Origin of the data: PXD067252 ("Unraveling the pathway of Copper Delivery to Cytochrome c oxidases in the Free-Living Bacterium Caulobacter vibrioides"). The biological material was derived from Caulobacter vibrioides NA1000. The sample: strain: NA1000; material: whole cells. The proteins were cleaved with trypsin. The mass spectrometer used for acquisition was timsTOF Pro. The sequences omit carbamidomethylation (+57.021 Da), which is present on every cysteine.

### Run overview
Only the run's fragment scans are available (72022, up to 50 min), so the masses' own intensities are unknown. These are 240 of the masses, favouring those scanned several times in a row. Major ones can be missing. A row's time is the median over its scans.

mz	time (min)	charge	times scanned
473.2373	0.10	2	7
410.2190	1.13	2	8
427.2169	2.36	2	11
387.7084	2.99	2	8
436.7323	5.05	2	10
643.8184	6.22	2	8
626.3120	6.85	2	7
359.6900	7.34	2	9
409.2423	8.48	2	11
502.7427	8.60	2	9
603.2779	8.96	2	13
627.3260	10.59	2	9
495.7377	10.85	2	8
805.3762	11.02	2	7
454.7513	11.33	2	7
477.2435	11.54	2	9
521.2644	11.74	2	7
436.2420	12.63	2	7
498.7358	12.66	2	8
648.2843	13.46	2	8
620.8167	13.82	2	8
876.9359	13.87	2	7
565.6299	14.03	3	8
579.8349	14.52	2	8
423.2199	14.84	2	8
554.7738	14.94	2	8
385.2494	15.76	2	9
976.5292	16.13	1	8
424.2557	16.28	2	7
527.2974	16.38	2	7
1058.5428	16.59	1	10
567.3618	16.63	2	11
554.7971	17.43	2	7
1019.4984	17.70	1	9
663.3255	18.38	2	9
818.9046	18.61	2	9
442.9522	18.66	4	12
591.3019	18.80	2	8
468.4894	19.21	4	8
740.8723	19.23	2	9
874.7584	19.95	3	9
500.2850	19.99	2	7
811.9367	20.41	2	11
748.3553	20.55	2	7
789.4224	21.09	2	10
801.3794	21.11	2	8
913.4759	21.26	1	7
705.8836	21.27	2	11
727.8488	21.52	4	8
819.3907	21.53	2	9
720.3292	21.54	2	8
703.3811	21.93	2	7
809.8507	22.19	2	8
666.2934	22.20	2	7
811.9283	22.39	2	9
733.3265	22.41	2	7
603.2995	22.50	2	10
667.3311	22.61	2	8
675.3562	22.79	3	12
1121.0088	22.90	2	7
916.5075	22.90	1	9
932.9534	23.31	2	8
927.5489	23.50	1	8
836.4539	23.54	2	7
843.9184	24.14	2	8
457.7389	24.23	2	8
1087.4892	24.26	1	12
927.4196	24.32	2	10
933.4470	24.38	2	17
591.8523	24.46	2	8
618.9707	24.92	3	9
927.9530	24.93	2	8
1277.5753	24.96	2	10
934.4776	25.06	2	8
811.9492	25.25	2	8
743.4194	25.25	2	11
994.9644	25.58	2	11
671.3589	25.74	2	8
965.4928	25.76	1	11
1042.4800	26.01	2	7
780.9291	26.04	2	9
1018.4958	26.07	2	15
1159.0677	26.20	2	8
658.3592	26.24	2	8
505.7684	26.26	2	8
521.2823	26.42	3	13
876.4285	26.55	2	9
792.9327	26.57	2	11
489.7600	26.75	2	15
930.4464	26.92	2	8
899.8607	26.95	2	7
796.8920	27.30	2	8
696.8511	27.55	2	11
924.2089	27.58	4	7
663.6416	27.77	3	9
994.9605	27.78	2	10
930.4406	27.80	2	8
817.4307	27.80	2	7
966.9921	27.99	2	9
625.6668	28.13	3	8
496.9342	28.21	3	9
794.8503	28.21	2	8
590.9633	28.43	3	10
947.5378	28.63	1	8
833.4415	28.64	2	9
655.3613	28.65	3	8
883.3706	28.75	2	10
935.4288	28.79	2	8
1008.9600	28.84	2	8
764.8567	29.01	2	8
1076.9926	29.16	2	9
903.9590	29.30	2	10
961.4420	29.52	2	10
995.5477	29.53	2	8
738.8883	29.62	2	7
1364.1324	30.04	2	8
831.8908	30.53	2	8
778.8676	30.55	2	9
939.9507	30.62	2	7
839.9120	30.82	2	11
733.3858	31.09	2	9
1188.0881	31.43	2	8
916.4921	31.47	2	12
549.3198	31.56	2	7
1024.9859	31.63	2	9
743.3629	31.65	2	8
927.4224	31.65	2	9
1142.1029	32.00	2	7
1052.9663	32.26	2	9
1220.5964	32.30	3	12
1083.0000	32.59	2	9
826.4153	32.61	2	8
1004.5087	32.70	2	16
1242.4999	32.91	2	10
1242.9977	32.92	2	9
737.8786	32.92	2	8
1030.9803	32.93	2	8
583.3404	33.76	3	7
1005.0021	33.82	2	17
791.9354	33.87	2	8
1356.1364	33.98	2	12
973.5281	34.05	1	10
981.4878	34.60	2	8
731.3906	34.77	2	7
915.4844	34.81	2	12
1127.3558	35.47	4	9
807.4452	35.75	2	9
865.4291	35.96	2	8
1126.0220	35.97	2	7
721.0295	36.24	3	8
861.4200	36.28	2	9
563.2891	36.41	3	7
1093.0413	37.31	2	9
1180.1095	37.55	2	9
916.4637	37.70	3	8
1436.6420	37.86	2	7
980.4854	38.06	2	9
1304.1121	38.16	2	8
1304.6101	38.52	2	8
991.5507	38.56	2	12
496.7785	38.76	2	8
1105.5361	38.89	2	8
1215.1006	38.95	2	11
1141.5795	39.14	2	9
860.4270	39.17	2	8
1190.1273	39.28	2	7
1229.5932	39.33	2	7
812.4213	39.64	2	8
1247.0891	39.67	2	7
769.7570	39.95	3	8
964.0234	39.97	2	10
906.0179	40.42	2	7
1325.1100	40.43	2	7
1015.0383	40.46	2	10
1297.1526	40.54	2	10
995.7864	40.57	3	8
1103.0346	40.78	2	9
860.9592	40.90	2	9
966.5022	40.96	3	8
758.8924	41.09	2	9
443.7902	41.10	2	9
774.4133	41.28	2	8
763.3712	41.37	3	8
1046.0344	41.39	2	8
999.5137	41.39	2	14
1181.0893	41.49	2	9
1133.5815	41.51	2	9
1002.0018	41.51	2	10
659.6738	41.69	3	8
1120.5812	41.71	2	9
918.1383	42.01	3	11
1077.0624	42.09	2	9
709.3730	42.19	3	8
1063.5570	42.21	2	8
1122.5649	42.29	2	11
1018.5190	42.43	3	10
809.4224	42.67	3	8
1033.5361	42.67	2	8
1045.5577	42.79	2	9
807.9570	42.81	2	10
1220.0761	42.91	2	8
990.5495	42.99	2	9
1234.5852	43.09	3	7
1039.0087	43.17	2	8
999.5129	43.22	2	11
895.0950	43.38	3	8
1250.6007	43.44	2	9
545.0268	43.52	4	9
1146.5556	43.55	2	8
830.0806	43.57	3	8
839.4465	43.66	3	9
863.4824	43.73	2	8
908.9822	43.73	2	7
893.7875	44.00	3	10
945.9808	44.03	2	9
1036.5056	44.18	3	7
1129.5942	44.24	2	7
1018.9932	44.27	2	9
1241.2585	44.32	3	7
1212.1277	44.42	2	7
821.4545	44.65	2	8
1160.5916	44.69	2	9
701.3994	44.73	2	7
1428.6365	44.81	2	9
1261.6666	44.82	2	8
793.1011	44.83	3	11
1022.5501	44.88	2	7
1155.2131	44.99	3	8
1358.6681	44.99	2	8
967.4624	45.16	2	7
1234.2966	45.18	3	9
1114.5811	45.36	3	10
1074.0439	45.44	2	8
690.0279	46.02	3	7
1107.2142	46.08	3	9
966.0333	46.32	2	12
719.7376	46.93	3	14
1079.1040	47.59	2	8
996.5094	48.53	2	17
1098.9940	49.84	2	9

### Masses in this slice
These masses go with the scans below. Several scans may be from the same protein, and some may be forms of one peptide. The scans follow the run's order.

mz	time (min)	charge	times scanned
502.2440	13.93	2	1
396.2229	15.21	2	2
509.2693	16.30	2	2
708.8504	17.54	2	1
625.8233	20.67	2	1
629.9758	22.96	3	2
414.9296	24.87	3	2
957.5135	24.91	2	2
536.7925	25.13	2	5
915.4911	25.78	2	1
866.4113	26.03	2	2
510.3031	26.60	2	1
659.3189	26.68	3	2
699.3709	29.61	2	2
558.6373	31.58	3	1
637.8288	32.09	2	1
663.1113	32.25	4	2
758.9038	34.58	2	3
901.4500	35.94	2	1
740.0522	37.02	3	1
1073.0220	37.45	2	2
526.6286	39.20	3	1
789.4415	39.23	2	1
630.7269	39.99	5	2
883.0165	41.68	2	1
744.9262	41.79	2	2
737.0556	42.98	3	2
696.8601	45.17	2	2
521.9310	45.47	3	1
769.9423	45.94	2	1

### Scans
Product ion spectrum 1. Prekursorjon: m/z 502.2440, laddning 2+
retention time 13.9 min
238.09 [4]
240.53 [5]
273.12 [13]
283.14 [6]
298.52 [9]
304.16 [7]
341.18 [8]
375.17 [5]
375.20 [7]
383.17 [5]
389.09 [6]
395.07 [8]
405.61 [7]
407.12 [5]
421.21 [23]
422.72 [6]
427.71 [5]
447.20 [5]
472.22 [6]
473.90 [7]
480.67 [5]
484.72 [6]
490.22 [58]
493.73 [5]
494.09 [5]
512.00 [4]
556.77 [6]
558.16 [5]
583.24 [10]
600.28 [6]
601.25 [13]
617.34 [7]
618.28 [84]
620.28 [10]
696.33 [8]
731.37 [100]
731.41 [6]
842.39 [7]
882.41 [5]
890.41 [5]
Best hit: SGQLQDAER, 0.99
Protein: protein O-GlcNAc transferase (CCNA_00118, A0A0H3C4I9)
Marked peaks: 304.16 -> y2+ | 375.20 -> y3+ | 490.22 -> y4+ | 618.28 -> y5+ | 731.37 -> y6+ | 273.12 -> b3+ | 472.22 -> y4-H2O+ | 600.28 -> y5-H2O+ | 601.25 -> y5-NH3+ | 842.39 -> y7-NH3+ | 421.21 -> y7-H2O++ | 493.73 -> precursor-NH3++

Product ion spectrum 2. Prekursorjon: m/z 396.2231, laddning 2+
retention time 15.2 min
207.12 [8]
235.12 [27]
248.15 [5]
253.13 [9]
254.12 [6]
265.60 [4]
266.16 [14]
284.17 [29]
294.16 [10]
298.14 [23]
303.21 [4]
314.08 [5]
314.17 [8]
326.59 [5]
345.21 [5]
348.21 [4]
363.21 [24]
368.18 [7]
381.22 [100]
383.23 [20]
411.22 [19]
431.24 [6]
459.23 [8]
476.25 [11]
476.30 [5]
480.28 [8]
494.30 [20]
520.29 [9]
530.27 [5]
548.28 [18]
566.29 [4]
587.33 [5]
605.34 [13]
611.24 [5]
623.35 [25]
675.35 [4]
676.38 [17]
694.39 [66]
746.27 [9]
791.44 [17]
Best hit: not identified

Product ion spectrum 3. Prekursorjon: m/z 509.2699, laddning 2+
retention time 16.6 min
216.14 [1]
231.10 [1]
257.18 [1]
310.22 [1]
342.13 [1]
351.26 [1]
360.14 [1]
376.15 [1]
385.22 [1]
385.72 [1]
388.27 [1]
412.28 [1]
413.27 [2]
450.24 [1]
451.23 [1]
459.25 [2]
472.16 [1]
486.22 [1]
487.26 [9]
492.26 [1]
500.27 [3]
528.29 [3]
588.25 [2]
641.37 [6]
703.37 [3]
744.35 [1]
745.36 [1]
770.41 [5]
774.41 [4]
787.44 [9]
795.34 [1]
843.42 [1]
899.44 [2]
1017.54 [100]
Best hit: TEELDRVR, 0.99
Protein: Peptidase, M16 family (CCNA_03699, A0A0H3CC94)
Marked peaks: 787.44 -> y6+ | 231.10 -> b2+ | 360.14 -> b3+ | 588.25 -> b5+ | 744.35 -> b6+ | 843.42 -> b7+ | 412.28 -> y3-H2O+ | 413.27 -> y3-NH3+ | 528.29 -> y4-NH3+ | 641.37 -> y5-NH3+ | 770.41 -> y6-NH3+ | 385.22 -> y6-H2O++ | 450.24 -> y7-NH3++ | 342.13 -> b3-H2O+ | 500.27 -> precursor-H2O++ | 1017.54 -> precursor+

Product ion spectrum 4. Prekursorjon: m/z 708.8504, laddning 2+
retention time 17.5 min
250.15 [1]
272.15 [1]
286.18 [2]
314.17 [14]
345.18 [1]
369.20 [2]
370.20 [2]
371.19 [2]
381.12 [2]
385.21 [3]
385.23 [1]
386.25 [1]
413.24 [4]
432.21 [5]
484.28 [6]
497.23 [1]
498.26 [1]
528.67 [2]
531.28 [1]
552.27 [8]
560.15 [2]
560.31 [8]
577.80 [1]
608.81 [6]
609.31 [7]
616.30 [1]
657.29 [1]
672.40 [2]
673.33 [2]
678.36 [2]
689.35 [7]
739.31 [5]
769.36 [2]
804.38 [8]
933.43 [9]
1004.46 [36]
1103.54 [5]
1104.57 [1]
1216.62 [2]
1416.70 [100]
Best hit: AEIVAEDEKEAGR, 0.99
Protein: 3-dehydroquinate synthase (aroB, B8H332)
Marked peaks: 432.21 -> y4+ | 560.31 -> y5+ | 689.35 -> y6+ | 345.18 -> y6++ | 804.38 -> y7+ | 933.43 -> y8+ | 1004.46 -> y9+ | 1103.54 -> y10+ | 552.27 -> y10++ | 1216.62 -> y11+ | 608.81 -> y11++ | 673.33 -> y12++ | 314.17 -> b3+ | 413.24 -> b4+ | 484.28 -> b5+ | 286.18 -> a3+ | 1416.70 -> precursor+ | 609.31 -> y11++ 13C

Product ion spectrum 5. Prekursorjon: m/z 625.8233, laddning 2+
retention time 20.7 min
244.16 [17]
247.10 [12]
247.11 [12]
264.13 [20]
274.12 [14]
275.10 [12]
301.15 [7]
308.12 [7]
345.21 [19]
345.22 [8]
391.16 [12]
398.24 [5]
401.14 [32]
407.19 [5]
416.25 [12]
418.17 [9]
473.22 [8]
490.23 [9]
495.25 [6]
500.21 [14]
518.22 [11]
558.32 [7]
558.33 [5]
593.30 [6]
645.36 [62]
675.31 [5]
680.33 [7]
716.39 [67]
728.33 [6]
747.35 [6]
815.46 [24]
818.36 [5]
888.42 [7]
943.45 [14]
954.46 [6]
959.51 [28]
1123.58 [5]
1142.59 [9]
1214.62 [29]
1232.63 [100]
Best hit: QYGSVASAAATPK, 0.99
Protein: protein O-GlcNAc transferase (CCNA_00118, A0A0H3C4I9)
Marked peaks: 244.16 -> y2+ | 345.21 -> y3+ | 416.25 -> y4+ | 558.32 -> y6+ | 645.36 -> y7+ | 716.39 -> y8+ | 815.46 -> y9+ | 959.51 -> y11+ | 398.24 -> y4-H2O+ | 274.12 -> b2-H2O+ | 275.10 -> b2-NH3+ | 418.17 -> b4-H2O+ | 518.22 -> b5-NH3+ | 675.31 -> b7-H2O+ | 818.36 -> b9-NH3+ | 888.42 -> b10-H2O+ | 264.13 -> a2+ | 301.15 -> int(ASAA) | 308.12 -> int(YGS) | 407.19 -> int(YGSV)

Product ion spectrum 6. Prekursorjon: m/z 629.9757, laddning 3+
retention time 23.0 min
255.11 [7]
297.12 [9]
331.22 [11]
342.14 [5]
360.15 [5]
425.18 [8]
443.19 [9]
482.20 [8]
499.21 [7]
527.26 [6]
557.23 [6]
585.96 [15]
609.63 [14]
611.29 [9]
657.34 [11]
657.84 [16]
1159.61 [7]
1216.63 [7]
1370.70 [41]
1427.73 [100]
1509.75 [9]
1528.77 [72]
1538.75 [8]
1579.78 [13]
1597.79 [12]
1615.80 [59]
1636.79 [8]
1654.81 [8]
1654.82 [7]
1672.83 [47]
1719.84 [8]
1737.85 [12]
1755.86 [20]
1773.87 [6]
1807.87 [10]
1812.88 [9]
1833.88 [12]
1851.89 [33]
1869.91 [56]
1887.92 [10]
Best hit: GGTGSTGGPGETQIEIDRR, 0.99
Protein: GTPase HflX (hflX, A0A0H3C7H6)
Marked peaks: 331.22 -> y2+ | 1159.61 -> y9+ | 1216.63 -> y10+ | 657.34 -> y11++ | 1370.70 -> y12+ | 1427.73 -> y13+ | 1528.77 -> y14+ | 1615.80 -> y15+ | 1672.83 -> y16+ | 1773.87 -> y17+ | 360.15 -> b5+ | 1597.79 -> y15-H2O+ | 1654.82 -> y16-H2O+ | 1755.86 -> y17-H2O+ | 1812.88 -> y18-H2O+ | 255.11 -> b4-H2O+ | 342.14 -> b5-H2O+ | 443.19 -> b6-H2O+ | 557.23 -> b8-H2O+ | 1887.92 -> precursor+ | 657.84 -> y11++ 13C

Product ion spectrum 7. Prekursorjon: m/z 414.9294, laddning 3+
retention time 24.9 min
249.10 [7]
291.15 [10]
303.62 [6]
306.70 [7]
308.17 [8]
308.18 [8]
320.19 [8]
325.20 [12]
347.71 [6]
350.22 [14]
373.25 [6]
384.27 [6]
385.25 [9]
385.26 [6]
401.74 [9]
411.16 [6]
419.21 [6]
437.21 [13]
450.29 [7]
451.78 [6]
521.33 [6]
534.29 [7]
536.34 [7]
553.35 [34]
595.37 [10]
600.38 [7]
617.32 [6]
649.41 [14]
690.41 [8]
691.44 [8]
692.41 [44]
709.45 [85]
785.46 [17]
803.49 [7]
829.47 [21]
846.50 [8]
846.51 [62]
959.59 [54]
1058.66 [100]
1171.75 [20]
Best hit: ALVIHPARPLR, 0.99
Protein: GTPase HflX (hflX, A0A0H3C7H6)
Marked peaks: 385.25 -> y3+ | 306.70 -> y5++ | 709.45 -> y6+ | 846.51 -> y7+ | 959.59 -> y8+ | 1058.66 -> y9+ | 1171.75 -> y10+ | 595.37 -> y5-NH3+ | 692.41 -> y6-NH3+ | 829.47 -> y7-NH3+ | 521.33 -> y9-NH3++ | 325.20 -> int(PAR)

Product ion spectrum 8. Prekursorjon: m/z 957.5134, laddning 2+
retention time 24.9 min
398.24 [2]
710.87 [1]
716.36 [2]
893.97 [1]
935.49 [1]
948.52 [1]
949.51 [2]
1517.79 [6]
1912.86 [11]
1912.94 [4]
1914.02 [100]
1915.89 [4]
Best hit: KPATPPPAPPAAPTGYQPR, 0.60 / something else, 0.40
Protein: Peptidase, M16 family (CCNA_03699, A0A0H3CC94), if the peptide is right
Marked peaks: 398.24 -> b4+ | 948.52 -> precursor-H2O++ | 1914.02 -> precursor+

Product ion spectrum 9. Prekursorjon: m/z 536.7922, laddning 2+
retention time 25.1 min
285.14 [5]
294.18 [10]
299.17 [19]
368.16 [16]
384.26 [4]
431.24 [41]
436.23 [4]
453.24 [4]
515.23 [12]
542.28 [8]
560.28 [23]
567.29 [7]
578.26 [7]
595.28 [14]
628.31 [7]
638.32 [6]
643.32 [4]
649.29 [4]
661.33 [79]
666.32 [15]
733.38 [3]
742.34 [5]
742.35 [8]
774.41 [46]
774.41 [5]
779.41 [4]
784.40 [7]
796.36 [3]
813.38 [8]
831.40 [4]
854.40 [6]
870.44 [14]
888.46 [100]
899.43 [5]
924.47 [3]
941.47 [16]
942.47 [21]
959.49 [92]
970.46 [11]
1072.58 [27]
Best hit: IANLTEHFK, 0.99
Protein: Small ribosomal subunit protein uS15 (rpsO, B8GWZ1)
Marked peaks: 294.18 -> y2+ | 431.24 -> y3+ | 560.28 -> y4+ | 661.33 -> y5+ | 774.41 -> y6+ | 888.46 -> y7+ | 959.49 -> y8+ | 299.17 -> b3+ | 779.41 -> b7+ | 542.28 -> y4-H2O+ | 643.32 -> y5-H2O+ | 870.44 -> y7-H2O+ | 942.47 -> y8-NH3+ | 1072.58 -> precursor+ | 285.14 -> int(HF) | 368.16 -> int(TEH) | 515.23 -> int(TEHF)

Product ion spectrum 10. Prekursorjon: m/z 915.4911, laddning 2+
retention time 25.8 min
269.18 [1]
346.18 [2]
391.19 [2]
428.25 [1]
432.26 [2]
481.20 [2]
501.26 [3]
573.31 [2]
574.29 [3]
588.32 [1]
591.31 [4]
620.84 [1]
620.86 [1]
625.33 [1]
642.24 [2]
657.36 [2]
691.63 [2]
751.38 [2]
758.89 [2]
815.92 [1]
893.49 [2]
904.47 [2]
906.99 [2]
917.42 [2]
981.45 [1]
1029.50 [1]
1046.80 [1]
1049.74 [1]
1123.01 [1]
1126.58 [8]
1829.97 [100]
Best hit: TVINYLPEKDRPAGEK, 0.90
Protein: Peptidase, M16 family (CCNA_03699, A0A0H3CC94)
Marked peaks: 657.36 -> y6+ | 1126.58 -> y10+ | 758.89 -> y13++ | 428.25 -> b4+ | 591.31 -> b5+ | 573.31 -> b5-H2O+ | 574.29 -> b5-NH3+ | 906.99 -> precursor-NH3++ | 1829.97 -> precursor+

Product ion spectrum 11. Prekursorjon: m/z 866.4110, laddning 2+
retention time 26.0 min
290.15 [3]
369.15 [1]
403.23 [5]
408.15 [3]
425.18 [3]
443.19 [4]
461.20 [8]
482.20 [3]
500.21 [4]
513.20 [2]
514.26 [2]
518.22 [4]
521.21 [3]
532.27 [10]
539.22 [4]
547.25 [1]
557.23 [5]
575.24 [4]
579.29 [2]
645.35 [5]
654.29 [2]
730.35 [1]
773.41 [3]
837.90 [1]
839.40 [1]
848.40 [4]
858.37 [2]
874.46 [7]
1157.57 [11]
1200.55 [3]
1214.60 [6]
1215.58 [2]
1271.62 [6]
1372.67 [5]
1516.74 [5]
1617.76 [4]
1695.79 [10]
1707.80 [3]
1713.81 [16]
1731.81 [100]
Compared with scan 6, this peptide measures about 156.10 Da lighter. Moved by the same mass, divided by the ion's charge: that scan's y11++ to 579.29 (y10++ here), y12+ to 1214.60 (y11+ here), y13+ to 1271.62 (y12+ here), y14+ to 1372.67 (y13+ here), y16+ to 1516.74 (y15+ here).
Best hit: GGTGSTGGPGETQIEIDR, 0.99
Protein: GTPase HflX (hflX, A0A0H3C7H6)
Marked peaks: 290.15 -> y2+ | 403.23 -> y3+ | 532.27 -> y4+ | 645.35 -> y5+ | 773.41 -> y6+ | 874.46 -> y7+ | 1157.57 -> y10+ | 579.29 -> y10++ | 1214.60 -> y11+ | 1271.62 -> y12+ | 1372.67 -> y13+ | 730.35 -> y14++ | 1516.74 -> y15+ | 1617.76 -> y16+ | 837.90 -> y17++ | 461.20 -> b6+ | 518.22 -> b7+ | 575.24 -> b8+ | 858.37 -> b11+ | 1200.55 -> b14+ | 514.26 -> y4-H2O+ | 443.19 -> b6-H2O+ | 500.21 -> b7-H2O+ | 557.23 -> b8-H2O+ | 654.29 -> b9-H2O+ | 547.25 -> a8+ | 1731.81 -> precursor+

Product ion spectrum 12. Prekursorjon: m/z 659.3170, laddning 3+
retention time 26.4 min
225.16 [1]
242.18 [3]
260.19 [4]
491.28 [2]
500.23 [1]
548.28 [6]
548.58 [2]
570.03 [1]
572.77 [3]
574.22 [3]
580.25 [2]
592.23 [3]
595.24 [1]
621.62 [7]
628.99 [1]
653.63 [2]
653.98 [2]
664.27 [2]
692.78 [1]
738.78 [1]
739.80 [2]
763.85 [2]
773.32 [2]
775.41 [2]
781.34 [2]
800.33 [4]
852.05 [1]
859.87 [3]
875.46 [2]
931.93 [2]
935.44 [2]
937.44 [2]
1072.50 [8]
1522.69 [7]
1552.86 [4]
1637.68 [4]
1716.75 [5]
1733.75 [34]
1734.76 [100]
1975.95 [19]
Best hit: LKPDYSEAHCNLGCALK, 0.99
Protein: protein O-GlcNAc transferase (CCNA_00118, A0A0H3C4I9)
Marked peaks: 260.19 -> y2+ | 548.28 -> y5+ | 775.41 -> y7+ | 935.44 -> y8+ | 1072.50 -> y9+ | 1522.69 -> y13+ | 1637.68 -> y14+ | 1734.76 -> y15+ | 931.93 -> y16++ | 621.62 -> y16+++ | 242.18 -> b2+ | 1716.75 -> b15+ | 225.16 -> b2-NH3+ | 653.63 -> precursor-NH3+++ | 592.23 -> int(PDYSE)

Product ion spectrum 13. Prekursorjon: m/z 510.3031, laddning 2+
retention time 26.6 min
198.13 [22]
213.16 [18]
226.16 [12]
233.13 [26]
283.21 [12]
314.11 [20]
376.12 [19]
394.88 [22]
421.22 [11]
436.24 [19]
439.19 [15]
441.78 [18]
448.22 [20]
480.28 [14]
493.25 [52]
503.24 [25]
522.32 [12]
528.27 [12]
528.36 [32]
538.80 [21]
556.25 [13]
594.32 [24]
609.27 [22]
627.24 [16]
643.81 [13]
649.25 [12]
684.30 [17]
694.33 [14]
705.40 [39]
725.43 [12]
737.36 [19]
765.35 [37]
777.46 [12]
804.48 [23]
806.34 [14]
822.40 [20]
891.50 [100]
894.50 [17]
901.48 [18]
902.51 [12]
Best hit: KSVLVGGFGR, 0.99
Protein: Peptidase, M16 family (CCNA_03699, A0A0H3CC94)
Marked peaks: 436.24 -> y4+ | 493.25 -> y5+ | 705.40 -> y7+ | 804.48 -> y8+ | 891.50 -> y9+ | 198.13 -> b2-H2O+

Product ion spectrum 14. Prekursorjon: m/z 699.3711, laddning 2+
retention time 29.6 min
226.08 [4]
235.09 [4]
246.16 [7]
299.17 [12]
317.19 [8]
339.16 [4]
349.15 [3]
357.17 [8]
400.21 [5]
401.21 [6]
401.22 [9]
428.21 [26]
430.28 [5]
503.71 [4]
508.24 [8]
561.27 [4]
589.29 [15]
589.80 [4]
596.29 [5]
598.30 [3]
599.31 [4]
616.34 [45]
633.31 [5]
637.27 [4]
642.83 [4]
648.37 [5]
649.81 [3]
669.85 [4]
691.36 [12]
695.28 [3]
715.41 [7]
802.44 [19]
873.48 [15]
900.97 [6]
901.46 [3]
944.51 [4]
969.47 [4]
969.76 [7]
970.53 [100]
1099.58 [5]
Best hit: LANEPASVGELAAR, 0.99
Protein: Peptidase, M16 family (CCNA_03699, A0A0H3CC94)
Marked peaks: 246.16 -> y2+ | 317.19 -> y3+ | 430.28 -> y4+ | 616.34 -> y6+ | 715.41 -> y7+ | 802.44 -> y8+ | 873.48 -> y9+ | 970.53 -> y10+ | 1099.58 -> y11+ | 642.83 -> y13++ | 299.17 -> b3+ | 428.21 -> b4+ | 596.29 -> b6+ | 599.31 -> y6-NH3+ | 598.30 -> y12-H2O++ | 508.24 -> b5-NH3+

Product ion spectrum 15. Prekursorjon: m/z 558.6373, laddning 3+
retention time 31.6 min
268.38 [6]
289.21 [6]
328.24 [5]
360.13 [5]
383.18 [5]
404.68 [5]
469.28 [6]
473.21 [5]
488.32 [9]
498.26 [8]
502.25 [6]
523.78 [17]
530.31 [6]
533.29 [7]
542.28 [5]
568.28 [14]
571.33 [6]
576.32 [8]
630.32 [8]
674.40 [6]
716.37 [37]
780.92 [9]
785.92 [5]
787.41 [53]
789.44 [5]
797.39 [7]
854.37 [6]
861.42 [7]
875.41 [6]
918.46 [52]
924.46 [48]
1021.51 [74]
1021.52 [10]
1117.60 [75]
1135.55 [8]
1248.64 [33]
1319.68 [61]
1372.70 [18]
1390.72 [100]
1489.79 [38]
Best hit: LAVAALNPHAGEGGALGR, 0.99
Protein: 4-hydroxythreonine-4-phosphate dehydrogenase (pdxA, Q9A7N4)
Marked peaks: 530.31 -> y6+ | 716.37 -> y8+ | 787.41 -> y9+ | 924.46 -> y10+ | 1021.51 -> y11+ | 1135.55 -> y12+ | 568.28 -> y12++ | 1248.64 -> y13+ | 1319.68 -> y14+ | 1390.72 -> y15+ | 1489.79 -> y16+ | 780.92 -> y17++ | 502.25 -> y11-H2O++ | 1372.70 -> y15-H2O+

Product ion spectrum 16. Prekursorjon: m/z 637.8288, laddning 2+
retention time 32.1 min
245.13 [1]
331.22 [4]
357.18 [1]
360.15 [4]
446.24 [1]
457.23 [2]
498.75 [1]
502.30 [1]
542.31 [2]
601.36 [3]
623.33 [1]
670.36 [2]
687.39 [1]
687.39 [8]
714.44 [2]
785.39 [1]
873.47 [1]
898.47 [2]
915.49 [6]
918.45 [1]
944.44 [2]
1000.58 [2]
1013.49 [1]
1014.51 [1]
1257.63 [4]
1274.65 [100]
Best hit: MIDLDQIDRR, 0.90
Protein: AsnC-family transcriptional regulator (CCNA_00432, A0A0H3C5E2)
Marked peaks: 331.22 -> y2+ | 446.24 -> y3+ | 687.39 -> y5+ | 915.49 -> y7+ | 360.15 -> b3+ | 944.44 -> b8+ | 670.36 -> y5-NH3+ | 785.39 -> y6-NH3+ | 898.47 -> y7-NH3+ | 1013.49 -> y8-NH3+ | 1274.65 -> precursor+ | 457.23 -> int(IDLD)

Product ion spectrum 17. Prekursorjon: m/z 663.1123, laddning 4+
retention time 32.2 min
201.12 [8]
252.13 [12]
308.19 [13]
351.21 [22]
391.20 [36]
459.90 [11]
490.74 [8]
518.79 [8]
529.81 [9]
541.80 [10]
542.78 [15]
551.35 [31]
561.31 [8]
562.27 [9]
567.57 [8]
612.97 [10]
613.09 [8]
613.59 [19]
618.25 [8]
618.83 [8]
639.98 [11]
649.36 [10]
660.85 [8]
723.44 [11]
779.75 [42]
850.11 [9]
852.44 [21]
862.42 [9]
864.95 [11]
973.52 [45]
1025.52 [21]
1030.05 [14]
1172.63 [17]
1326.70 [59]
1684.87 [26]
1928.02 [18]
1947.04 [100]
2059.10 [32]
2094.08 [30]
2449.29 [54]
Best hit: TVINYLPEKDRPAGEKDATPPIPK, 0.90
Protein: Peptidase, M16 family (CCNA_03699, A0A0H3CC94)
Marked peaks: 551.35 -> y5+ | 723.44 -> y7+ | 660.85 -> y13++ | 973.52 -> y18++ | 649.36 -> y18+++ | 2059.10 -> y19+ | 1030.05 -> y19++ | 2449.29 -> y22+ | 850.11 -> y23+++ | 201.12 -> b2+ | 1928.02 -> y18-H2O+ | 308.19 -> int(PPI) | 391.20 -> int(INY)

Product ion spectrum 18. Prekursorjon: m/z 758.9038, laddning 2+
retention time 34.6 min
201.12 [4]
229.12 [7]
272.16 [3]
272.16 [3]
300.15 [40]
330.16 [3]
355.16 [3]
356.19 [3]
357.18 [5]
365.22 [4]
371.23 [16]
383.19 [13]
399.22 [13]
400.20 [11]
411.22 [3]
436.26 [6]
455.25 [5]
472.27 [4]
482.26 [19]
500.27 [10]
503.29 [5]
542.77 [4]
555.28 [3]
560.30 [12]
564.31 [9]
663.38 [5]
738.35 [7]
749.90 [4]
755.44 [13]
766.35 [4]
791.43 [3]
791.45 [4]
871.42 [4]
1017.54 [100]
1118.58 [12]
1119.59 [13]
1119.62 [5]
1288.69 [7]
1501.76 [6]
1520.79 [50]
Best hit: VEAVTPEQVQAFAK, 0.99
Protein: Peptidase, M16 family (CCNA_03699, A0A0H3CC94)
Marked peaks: 365.22 -> y3+ | 436.26 -> y4+ | 564.31 -> y5+ | 663.38 -> y6+ | 791.43 -> y7+ | 1017.54 -> y9+ | 1118.58 -> y10+ | 1288.69 -> y12+ | 229.12 -> b2+ | 300.15 -> b3+ | 399.22 -> b4+ | 500.27 -> b5+ | 482.26 -> b5-H2O+ | 201.12 -> a2+ | 272.16 -> a3+ | 371.23 -> a4+ | 749.90 -> precursor-H2O++ | 355.16 -> int(PEQ) | 1119.59 -> y10+ 13C

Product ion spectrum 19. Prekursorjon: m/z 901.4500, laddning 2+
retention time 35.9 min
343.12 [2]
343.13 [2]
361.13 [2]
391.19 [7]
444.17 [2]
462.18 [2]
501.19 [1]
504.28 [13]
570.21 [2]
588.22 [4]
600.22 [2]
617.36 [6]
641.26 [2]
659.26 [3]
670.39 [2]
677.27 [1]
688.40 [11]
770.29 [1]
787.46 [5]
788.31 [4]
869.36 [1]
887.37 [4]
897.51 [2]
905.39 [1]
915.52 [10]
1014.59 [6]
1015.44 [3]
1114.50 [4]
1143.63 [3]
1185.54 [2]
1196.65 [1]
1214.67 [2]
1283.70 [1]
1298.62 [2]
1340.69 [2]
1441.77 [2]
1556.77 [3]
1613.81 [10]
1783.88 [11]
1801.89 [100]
Best hit: STGDTGS[Dehydrated]AEVQVAILSER, 0.90
Protein: Small ribosomal subunit protein uS15 (rpsO, B8GWZ1)
Marked peaks: 391.19 -> y3+ | 504.28 -> y4+ | 617.36 -> y5+ | 688.40 -> y6+ | 787.46 -> y7+ | 915.52 -> y8+ | 1014.59 -> y9+ | 1143.63 -> y10+ | 1214.67 -> y11+ | 1283.70 -> y12+ | 1441.77 -> y14+ | 1556.77 -> y15+ | 1613.81 -> y16+ | 361.13 -> b4+ | 462.18 -> b5+ | 588.22 -> b7+ | 659.26 -> b8+ | 788.31 -> b9+ | 887.37 -> b10+ | 1015.44 -> b11+ | 1114.50 -> b12+ | 1185.54 -> b13+ | 1298.62 -> b14+ | 670.39 -> y6-H2O+ | 897.51 -> y8-H2O+ | 1196.65 -> y11-H2O+ | 343.12 -> b4-H2O+ | 444.17 -> b5-H2O+ | 501.19 -> b6-H2O+ | 570.21 -> b7-H2O+ | 641.26 -> b8-H2O+ | 770.29 -> b9-H2O+ | 869.36 -> b10-H2O+ | 1801.89 -> precursor+

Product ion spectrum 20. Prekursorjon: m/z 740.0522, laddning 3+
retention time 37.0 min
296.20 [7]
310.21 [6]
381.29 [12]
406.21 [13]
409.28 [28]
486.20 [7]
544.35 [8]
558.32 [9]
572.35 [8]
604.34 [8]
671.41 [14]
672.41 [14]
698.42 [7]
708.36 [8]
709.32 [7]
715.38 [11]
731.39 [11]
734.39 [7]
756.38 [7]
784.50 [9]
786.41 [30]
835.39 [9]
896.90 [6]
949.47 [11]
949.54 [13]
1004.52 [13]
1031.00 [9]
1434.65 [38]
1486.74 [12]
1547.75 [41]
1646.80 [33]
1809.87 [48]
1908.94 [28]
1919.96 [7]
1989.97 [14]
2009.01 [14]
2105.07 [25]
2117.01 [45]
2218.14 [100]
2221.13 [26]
Best hit: unknown

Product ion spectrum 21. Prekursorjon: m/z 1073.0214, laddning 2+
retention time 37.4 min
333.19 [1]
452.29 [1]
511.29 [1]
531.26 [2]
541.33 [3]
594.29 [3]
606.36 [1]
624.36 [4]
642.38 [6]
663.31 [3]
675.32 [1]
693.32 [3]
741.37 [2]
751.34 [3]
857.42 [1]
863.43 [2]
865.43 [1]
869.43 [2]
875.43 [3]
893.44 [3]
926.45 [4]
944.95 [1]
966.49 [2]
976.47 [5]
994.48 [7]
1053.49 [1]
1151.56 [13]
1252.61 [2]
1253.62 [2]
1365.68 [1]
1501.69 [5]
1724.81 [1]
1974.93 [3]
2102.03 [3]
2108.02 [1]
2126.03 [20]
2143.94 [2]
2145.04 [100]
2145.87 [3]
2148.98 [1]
Best hit: GLSYGAGSSLTPQGQFGGFSAR, 0.99
Protein: Peptidase, M16 family (CCNA_03699, A0A0H3CC94)
Marked peaks: 333.19 -> y3+ | 594.29 -> y6+ | 741.37 -> y7+ | 869.43 -> y8+ | 926.45 -> y9+ | 1151.56 -> y11+ | 1252.61 -> y12+ | 1365.68 -> y13+ | 1974.93 -> y20+ | 693.32 -> b8+ | 893.44 -> b10+ | 994.48 -> b11+ | 531.26 -> b6-H2O+ | 675.32 -> b8-H2O+ | 875.43 -> b10-H2O+ | 976.47 -> b11-H2O+ | 966.49 -> a11+ | 2145.04 -> precursor+ | 1253.62 -> y12+ 13C
Apparently also in the isolation window: LIATAATPPVVDDTDPEFDR (2+, m/z 1072.03): 541.33 -> b6+ | 642.38 -> b7+ | 663.31 -> y5+ | 1501.69 -> y13+

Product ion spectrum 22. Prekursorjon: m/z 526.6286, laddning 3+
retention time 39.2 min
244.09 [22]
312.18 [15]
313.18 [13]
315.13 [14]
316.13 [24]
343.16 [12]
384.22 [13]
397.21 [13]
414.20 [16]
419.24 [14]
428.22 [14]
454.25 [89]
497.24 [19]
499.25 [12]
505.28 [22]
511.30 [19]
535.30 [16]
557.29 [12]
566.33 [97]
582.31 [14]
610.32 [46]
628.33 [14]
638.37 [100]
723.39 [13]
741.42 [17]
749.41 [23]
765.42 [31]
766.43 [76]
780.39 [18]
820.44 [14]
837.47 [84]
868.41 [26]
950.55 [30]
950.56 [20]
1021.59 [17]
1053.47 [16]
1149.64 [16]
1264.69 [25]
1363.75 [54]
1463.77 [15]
Best hit: LTVDQALAQAIAAHR, 0.99
Protein: protein O-GlcNAc transferase (CCNA_00118, A0A0H3C4I9)
Marked peaks: 312.18 -> y2+ | 454.25 -> y4+ | 638.37 -> y6+ | 766.43 -> y7+ | 837.47 -> y8+ | 419.24 -> y8++ | 950.56 -> y9+ | 1021.59 -> y10+ | 511.30 -> y10++ | 1149.64 -> y11+ | 1264.69 -> y12+ | 1363.75 -> y13+ | 557.29 -> b5+ | 628.33 -> b6+ | 741.42 -> b7+ | 749.41 -> y7-NH3+ | 820.44 -> y8-NH3+ | 610.32 -> b6-H2O+ | 723.39 -> b7-H2O+ | 315.13 -> int(DQA) | 384.22 -> int(QALA) | 428.22 -> int(DQAL)

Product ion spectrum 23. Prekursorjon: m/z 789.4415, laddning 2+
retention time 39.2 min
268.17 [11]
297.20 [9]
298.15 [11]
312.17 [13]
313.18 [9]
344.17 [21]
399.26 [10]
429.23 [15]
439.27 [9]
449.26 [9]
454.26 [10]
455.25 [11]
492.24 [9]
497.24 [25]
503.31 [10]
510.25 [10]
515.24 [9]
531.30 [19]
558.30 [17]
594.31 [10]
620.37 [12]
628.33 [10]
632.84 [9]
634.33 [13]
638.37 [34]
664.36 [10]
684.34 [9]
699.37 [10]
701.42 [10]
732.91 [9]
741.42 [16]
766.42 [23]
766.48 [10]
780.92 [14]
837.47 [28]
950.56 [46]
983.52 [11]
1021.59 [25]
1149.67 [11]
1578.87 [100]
The same neutral mass as scan 22, at another charge and at about the same time. Shared peaks include that scan's b6+, b7+, y4+, y6+, y7+, y8+, y9+ and y10+.
Best hit: LTVDQALAQAIAAHR, 0.99
Protein: protein O-GlcNAc transferase (CCNA_00118, A0A0H3C4I9)
Marked peaks: 454.26 -> y4+ | 638.37 -> y6+ | 766.42 -> y7+ | 837.47 -> y8+ | 950.56 -> y9+ | 1021.59 -> y10+ | 1149.67 -> y11+ | 632.84 -> y12++ | 429.23 -> b4+ | 628.33 -> b6+ | 741.42 -> b7+ | 780.92 -> precursor-NH3++

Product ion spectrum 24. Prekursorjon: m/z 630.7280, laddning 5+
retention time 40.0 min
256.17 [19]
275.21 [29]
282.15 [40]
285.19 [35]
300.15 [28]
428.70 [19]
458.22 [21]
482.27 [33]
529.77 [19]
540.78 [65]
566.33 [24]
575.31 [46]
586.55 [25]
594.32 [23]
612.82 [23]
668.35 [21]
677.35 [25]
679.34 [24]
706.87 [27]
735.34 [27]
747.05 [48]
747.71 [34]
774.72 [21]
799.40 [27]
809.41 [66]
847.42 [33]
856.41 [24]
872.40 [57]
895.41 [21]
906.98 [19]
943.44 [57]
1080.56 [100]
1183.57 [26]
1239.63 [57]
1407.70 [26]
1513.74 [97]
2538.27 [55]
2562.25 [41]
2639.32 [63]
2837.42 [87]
Best hit: AAGLPTTLADVRPEPFSADALIAHCGQDKK, 0.90
Protein: 3-dehydroquinate synthase (aroB, B8H332)
Marked peaks: 275.21 -> y2+ | 575.31 -> y5+ | 735.34 -> y6+ | 872.40 -> y7+ | 943.44 -> y8+ | 1513.74 -> y14+ | 747.05 -> y20+++ | 2538.27 -> y23+ | 2639.32 -> y24+ | 2837.42 -> y26+ | 594.32 -> b7-H2O+ | 282.15 -> int(PTT-H2O) | 300.15 -> int(PTT) | 482.27 -> int(VRPE)

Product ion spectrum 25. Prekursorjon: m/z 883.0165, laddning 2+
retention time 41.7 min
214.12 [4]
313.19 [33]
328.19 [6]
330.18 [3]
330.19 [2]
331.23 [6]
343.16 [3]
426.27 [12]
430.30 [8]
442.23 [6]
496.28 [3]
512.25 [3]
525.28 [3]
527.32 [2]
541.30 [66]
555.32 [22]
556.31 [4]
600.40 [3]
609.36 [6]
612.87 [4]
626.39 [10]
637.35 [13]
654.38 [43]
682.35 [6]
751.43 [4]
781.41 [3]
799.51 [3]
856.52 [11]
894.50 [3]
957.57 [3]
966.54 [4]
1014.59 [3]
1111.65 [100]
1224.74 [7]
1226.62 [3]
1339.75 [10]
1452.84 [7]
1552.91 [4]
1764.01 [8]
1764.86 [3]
Best hit: NVVIDLPGTGQAAVVLAK, 0.99
Protein: Peptidase, M16 family (CCNA_03699, A0A0H3CC94)
Marked peaks: 331.23 -> y3+ | 430.30 -> y4+ | 600.40 -> y6+ | 799.51 -> y8+ | 856.52 -> y9+ | 957.57 -> y10+ | 1014.59 -> y11+ | 1111.65 -> y12+ | 1224.74 -> y13+ | 612.87 -> y13++ | 1339.75 -> y14+ | 1452.84 -> y15+ | 214.12 -> b2+ | 313.19 -> b3+ | 426.27 -> b4+ | 541.30 -> b5+ | 654.38 -> b6+ | 751.43 -> b7+ | 637.35 -> b6-NH3+ | 626.39 -> a6+ | 328.19 -> int(VID) | 512.25 -> int(PGTGQA)

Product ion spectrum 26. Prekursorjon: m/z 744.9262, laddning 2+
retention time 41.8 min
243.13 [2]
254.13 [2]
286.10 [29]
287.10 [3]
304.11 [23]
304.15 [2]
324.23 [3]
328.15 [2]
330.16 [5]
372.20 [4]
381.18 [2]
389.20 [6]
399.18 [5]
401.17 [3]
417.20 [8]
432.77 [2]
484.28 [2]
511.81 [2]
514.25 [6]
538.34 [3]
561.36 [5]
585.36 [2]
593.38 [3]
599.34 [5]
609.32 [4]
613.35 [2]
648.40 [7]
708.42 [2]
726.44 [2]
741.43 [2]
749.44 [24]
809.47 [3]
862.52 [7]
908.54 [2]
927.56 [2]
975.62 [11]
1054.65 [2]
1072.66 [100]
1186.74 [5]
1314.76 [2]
Best hit: SSELPLITSTLTVK, 0.99
Protein: Peptidase, M16 family (CCNA_03699, A0A0H3CC94)
Marked peaks: 561.36 -> y5+ | 648.40 -> y6+ | 749.44 -> y7+ | 862.52 -> y8+ | 975.62 -> y9+ | 1072.66 -> y10+ | 593.38 -> y11++ | 304.11 -> b3+ | 417.20 -> b4+ | 514.25 -> b5+ | 1054.65 -> y10-H2O+ | 286.10 -> b3-H2O+ | 399.18 -> b4-H2O+ | 609.32 -> b6-H2O+ | 389.20 -> a4+ | 243.13 -> int(EL) | 324.23 -> int(LPL) | 330.16 -> int(SEL) | 613.35 -> int(PLITST)

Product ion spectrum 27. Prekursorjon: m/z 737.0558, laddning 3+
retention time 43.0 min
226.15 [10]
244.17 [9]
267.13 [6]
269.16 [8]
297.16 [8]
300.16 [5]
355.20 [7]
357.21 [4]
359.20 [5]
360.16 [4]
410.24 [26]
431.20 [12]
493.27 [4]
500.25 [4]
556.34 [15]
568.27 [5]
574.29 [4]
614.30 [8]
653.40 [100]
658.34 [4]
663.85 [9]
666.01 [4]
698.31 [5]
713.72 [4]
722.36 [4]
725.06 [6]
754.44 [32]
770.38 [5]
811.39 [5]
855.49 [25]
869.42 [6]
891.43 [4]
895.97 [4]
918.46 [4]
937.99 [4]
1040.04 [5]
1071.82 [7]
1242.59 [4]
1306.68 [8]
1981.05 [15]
Best hit: LDAMIDKYFGSLTTPAGAIPK, 0.90
Protein: Peptidase, M16 family (CCNA_03699, A0A0H3CC94)
Marked peaks: 244.17 -> y2+ | 556.34 -> y6+ | 653.40 -> y7+ | 754.44 -> y8+ | 855.49 -> y9+ | 1981.05 -> y19+ | 300.16 -> b3+ | 431.20 -> b4+ | 891.43 -> b17++ | 226.15 -> y2-H2O+ | 1040.04 -> y20-NH3++ | 770.38 -> b7-NH3+ | 918.46 -> b18-NH3++ | 357.21 -> int(IDK) | 360.16 -> int(MID) | 410.24 -> int(PAGAI)

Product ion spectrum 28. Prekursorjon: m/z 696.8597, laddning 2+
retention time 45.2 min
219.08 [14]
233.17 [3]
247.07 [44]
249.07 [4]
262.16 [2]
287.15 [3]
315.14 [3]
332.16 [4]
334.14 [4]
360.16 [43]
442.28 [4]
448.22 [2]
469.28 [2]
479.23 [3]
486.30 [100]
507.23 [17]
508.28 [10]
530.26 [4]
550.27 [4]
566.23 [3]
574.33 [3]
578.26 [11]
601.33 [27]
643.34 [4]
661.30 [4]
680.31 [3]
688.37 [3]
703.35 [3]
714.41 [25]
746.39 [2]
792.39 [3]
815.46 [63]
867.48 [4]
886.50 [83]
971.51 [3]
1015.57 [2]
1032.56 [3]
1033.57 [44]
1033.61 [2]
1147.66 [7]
Best hit: DMLFATLDPTLR, 0.99
Protein: GTPase HflX (hflX, A0A0H3C7H6)
Marked peaks: 486.30 -> y4+ | 601.33 -> y5+ | 714.41 -> y6+ | 815.46 -> y7+ | 886.50 -> y8+ | 1033.57 -> y9+ | 247.07 -> b2+ | 360.16 -> b3+ | 507.23 -> b4+ | 578.26 -> b5+ | 792.39 -> b7+ | 469.28 -> y4-NH3+ | 508.28 -> y9-H2O++ | 661.30 -> b6-H2O+ | 219.08 -> a2+ | 332.16 -> a3+ | 479.23 -> a4+ | 550.27 -> a5+

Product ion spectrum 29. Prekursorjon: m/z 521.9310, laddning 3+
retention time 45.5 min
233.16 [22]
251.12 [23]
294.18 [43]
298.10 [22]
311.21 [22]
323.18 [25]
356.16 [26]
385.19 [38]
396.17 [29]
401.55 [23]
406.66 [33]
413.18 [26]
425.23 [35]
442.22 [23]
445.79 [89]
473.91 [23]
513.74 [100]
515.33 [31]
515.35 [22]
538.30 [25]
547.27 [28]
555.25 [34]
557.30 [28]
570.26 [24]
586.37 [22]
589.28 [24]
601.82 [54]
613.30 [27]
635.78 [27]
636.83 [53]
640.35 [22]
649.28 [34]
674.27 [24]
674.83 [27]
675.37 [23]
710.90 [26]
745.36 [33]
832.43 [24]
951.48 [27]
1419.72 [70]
Best hit: SGFAHLFEHLMFK, 0.99
Protein: Peptidase, M16 family (CCNA_03699, A0A0H3CC94)
Marked peaks: 294.18 -> y2+ | 425.23 -> y3+ | 538.30 -> y4+ | 675.37 -> y5+ | 951.48 -> y7+ | 636.83 -> y10++ | 1419.72 -> y11+ | 473.91 -> y11+++ | 613.30 -> b6+ | 513.74 -> b9++

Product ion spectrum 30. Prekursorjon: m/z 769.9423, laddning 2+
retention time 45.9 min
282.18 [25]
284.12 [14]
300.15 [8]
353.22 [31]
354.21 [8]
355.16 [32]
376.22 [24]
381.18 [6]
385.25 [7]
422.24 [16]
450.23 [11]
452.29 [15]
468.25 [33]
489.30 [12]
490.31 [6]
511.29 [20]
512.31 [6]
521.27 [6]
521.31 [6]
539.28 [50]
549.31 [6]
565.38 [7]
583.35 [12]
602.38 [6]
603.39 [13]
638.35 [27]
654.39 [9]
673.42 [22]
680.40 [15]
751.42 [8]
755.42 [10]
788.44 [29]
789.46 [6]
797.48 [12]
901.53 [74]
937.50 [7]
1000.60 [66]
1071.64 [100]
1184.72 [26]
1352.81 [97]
Best hit: DAPALAVLDAILTAGK, 0.99
Protein: Peptidase, M16 family (CCNA_03699, A0A0H3CC94)
Marked peaks: 376.22 -> y4+ | 489.30 -> y5+ | 602.38 -> y6+ | 673.42 -> y7+ | 788.44 -> y8+ | 901.53 -> y9+ | 1000.60 -> y10+ | 1071.64 -> y11+ | 1184.72 -> y12+ | 1352.81 -> y14+ | 284.12 -> b3+ | 355.16 -> b4+ | 468.25 -> b5+ | 539.28 -> b6+ | 638.35 -> b7+ | 751.42 -> b8+ | 937.50 -> b10+ | 450.23 -> b5-H2O+ | 521.27 -> b6-H2O+ | 511.29 -> a6+ | 282.18 -> int(PAL) | 300.15 -> int(LDA) | 353.22 -> int(APAL) | 452.29 -> int(PALAV)

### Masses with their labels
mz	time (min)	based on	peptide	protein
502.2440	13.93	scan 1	SGQLQDAER	protein O-GlcNAc transferase (A0A0H3C4I9)
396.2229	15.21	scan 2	unknown	-
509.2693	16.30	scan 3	TEELDRVR	Peptidase, M16 family (A0A0H3CC94)
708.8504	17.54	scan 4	AEIVAEDEKEAGR	aroB
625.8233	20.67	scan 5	QYGSVASAAATPK	protein O-GlcNAc transferase (A0A0H3C4I9)
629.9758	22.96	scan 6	GGTGSTGGPGETQIEIDRR	hflX
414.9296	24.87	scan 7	ALVIHPARPLR	hflX
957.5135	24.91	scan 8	KPATPPPAPPAAPTGYQPR (uncertain)	Peptidase, M16 family (A0A0H3CC94), if the peptide is right
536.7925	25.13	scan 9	IANLTEHFK	rpsO
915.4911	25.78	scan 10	TVINYLPEKDRPAGEK	Peptidase, M16 family (A0A0H3CC94)
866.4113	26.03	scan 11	GGTGSTGGPGETQIEIDR	hflX
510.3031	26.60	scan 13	KSVLVGGFGR	Peptidase, M16 family (A0A0H3CC94)
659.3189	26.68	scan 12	LKPDYSEAHCNLGCALK	protein O-GlcNAc transferase (A0A0H3C4I9)
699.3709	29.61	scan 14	LANEPASVGELAAR	Peptidase, M16 family (A0A0H3CC94)
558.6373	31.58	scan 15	LAVAALNPHAGEGGALGR	pdxA
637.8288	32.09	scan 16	MIDLDQIDRR	AsnC-family transcriptional regulator (A0A0H3C5E2)
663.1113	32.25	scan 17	TVINYLPEKDRPAGEKDATPPIPK	Peptidase, M16 family (A0A0H3CC94)
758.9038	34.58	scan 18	VEAVTPEQVQAFAK	Peptidase, M16 family (A0A0H3CC94)
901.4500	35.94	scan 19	STGDTGS[Dehydrated]AEVQVAILSER	rpsO
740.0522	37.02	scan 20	unknown	-
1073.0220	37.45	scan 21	GLSYGAGSSLTPQGQFGGFSAR	Peptidase, M16 family (A0A0H3CC94)
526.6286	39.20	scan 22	LTVDQALAQAIAAHR	protein O-GlcNAc transferase (A0A0H3C4I9)
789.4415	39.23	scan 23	LTVDQALAQAIAAHR	protein O-GlcNAc transferase (A0A0H3C4I9)
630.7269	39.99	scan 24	AAGLPTTLADVRPEPFSADALIAHCGQDKK	aroB
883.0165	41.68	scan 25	NVVIDLPGTGQAAVVLAK	Peptidase, M16 family (A0A0H3CC94)
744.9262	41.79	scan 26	SSELPLITSTLTVK	Peptidase, M16 family (A0A0H3CC94)
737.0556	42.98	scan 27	LDAMIDKYFGSLTTPAGAIPK	Peptidase, M16 family (A0A0H3CC94)
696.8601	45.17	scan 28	DMLFATLDPTLR	hflX
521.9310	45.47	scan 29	SGFAHLFEHLMFK	Peptidase, M16 family (A0A0H3CC94)
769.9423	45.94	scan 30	DAPALAVLDAILTAGK	Peptidase, M16 family (A0A0H3CC94)

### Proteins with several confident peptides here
- Scans 1, 5, 12, 22 and 23: 4 peptides of protein O-GlcNAc transferase (CCNA_00118, A0A0H3C4I9). These scans cover residues 3-26, 254-270 and 354-366 of its 747 residues.
- Scans 3, 10, 13, 14, 17, 18, 21, 25, 26, 27, 29 and 30: 12 peptides of Peptidase, M16 family (CCNA_03699, A0A0H3CC94). These scans cover residues 85-97, 242-262, 301-316, 450-473, 525-538, 620-627, 736-753, 790-811, 833-856 and 888-901 of its 948 residues. Scan 8 may belong here too.
- Scans 4 and 24: 2 peptides of 3-dehydroquinate synthase (aroB, B8H332). These scans cover residues 230-242 and 303-332 of its 370 residues.
- Scans 6, 7, 11 and 28: 4 peptides of GTPase HflX (hflX, A0A0H3C7H6). These scans cover residues 18-28, 163-181 and 242-253 of its 446 residues.
- Scans 9 and 19: 2 peptides of Small ribosomal subunit protein uS15 (rpsO, B8GWZ1). These scans cover residues 18-44 of its 89 residues.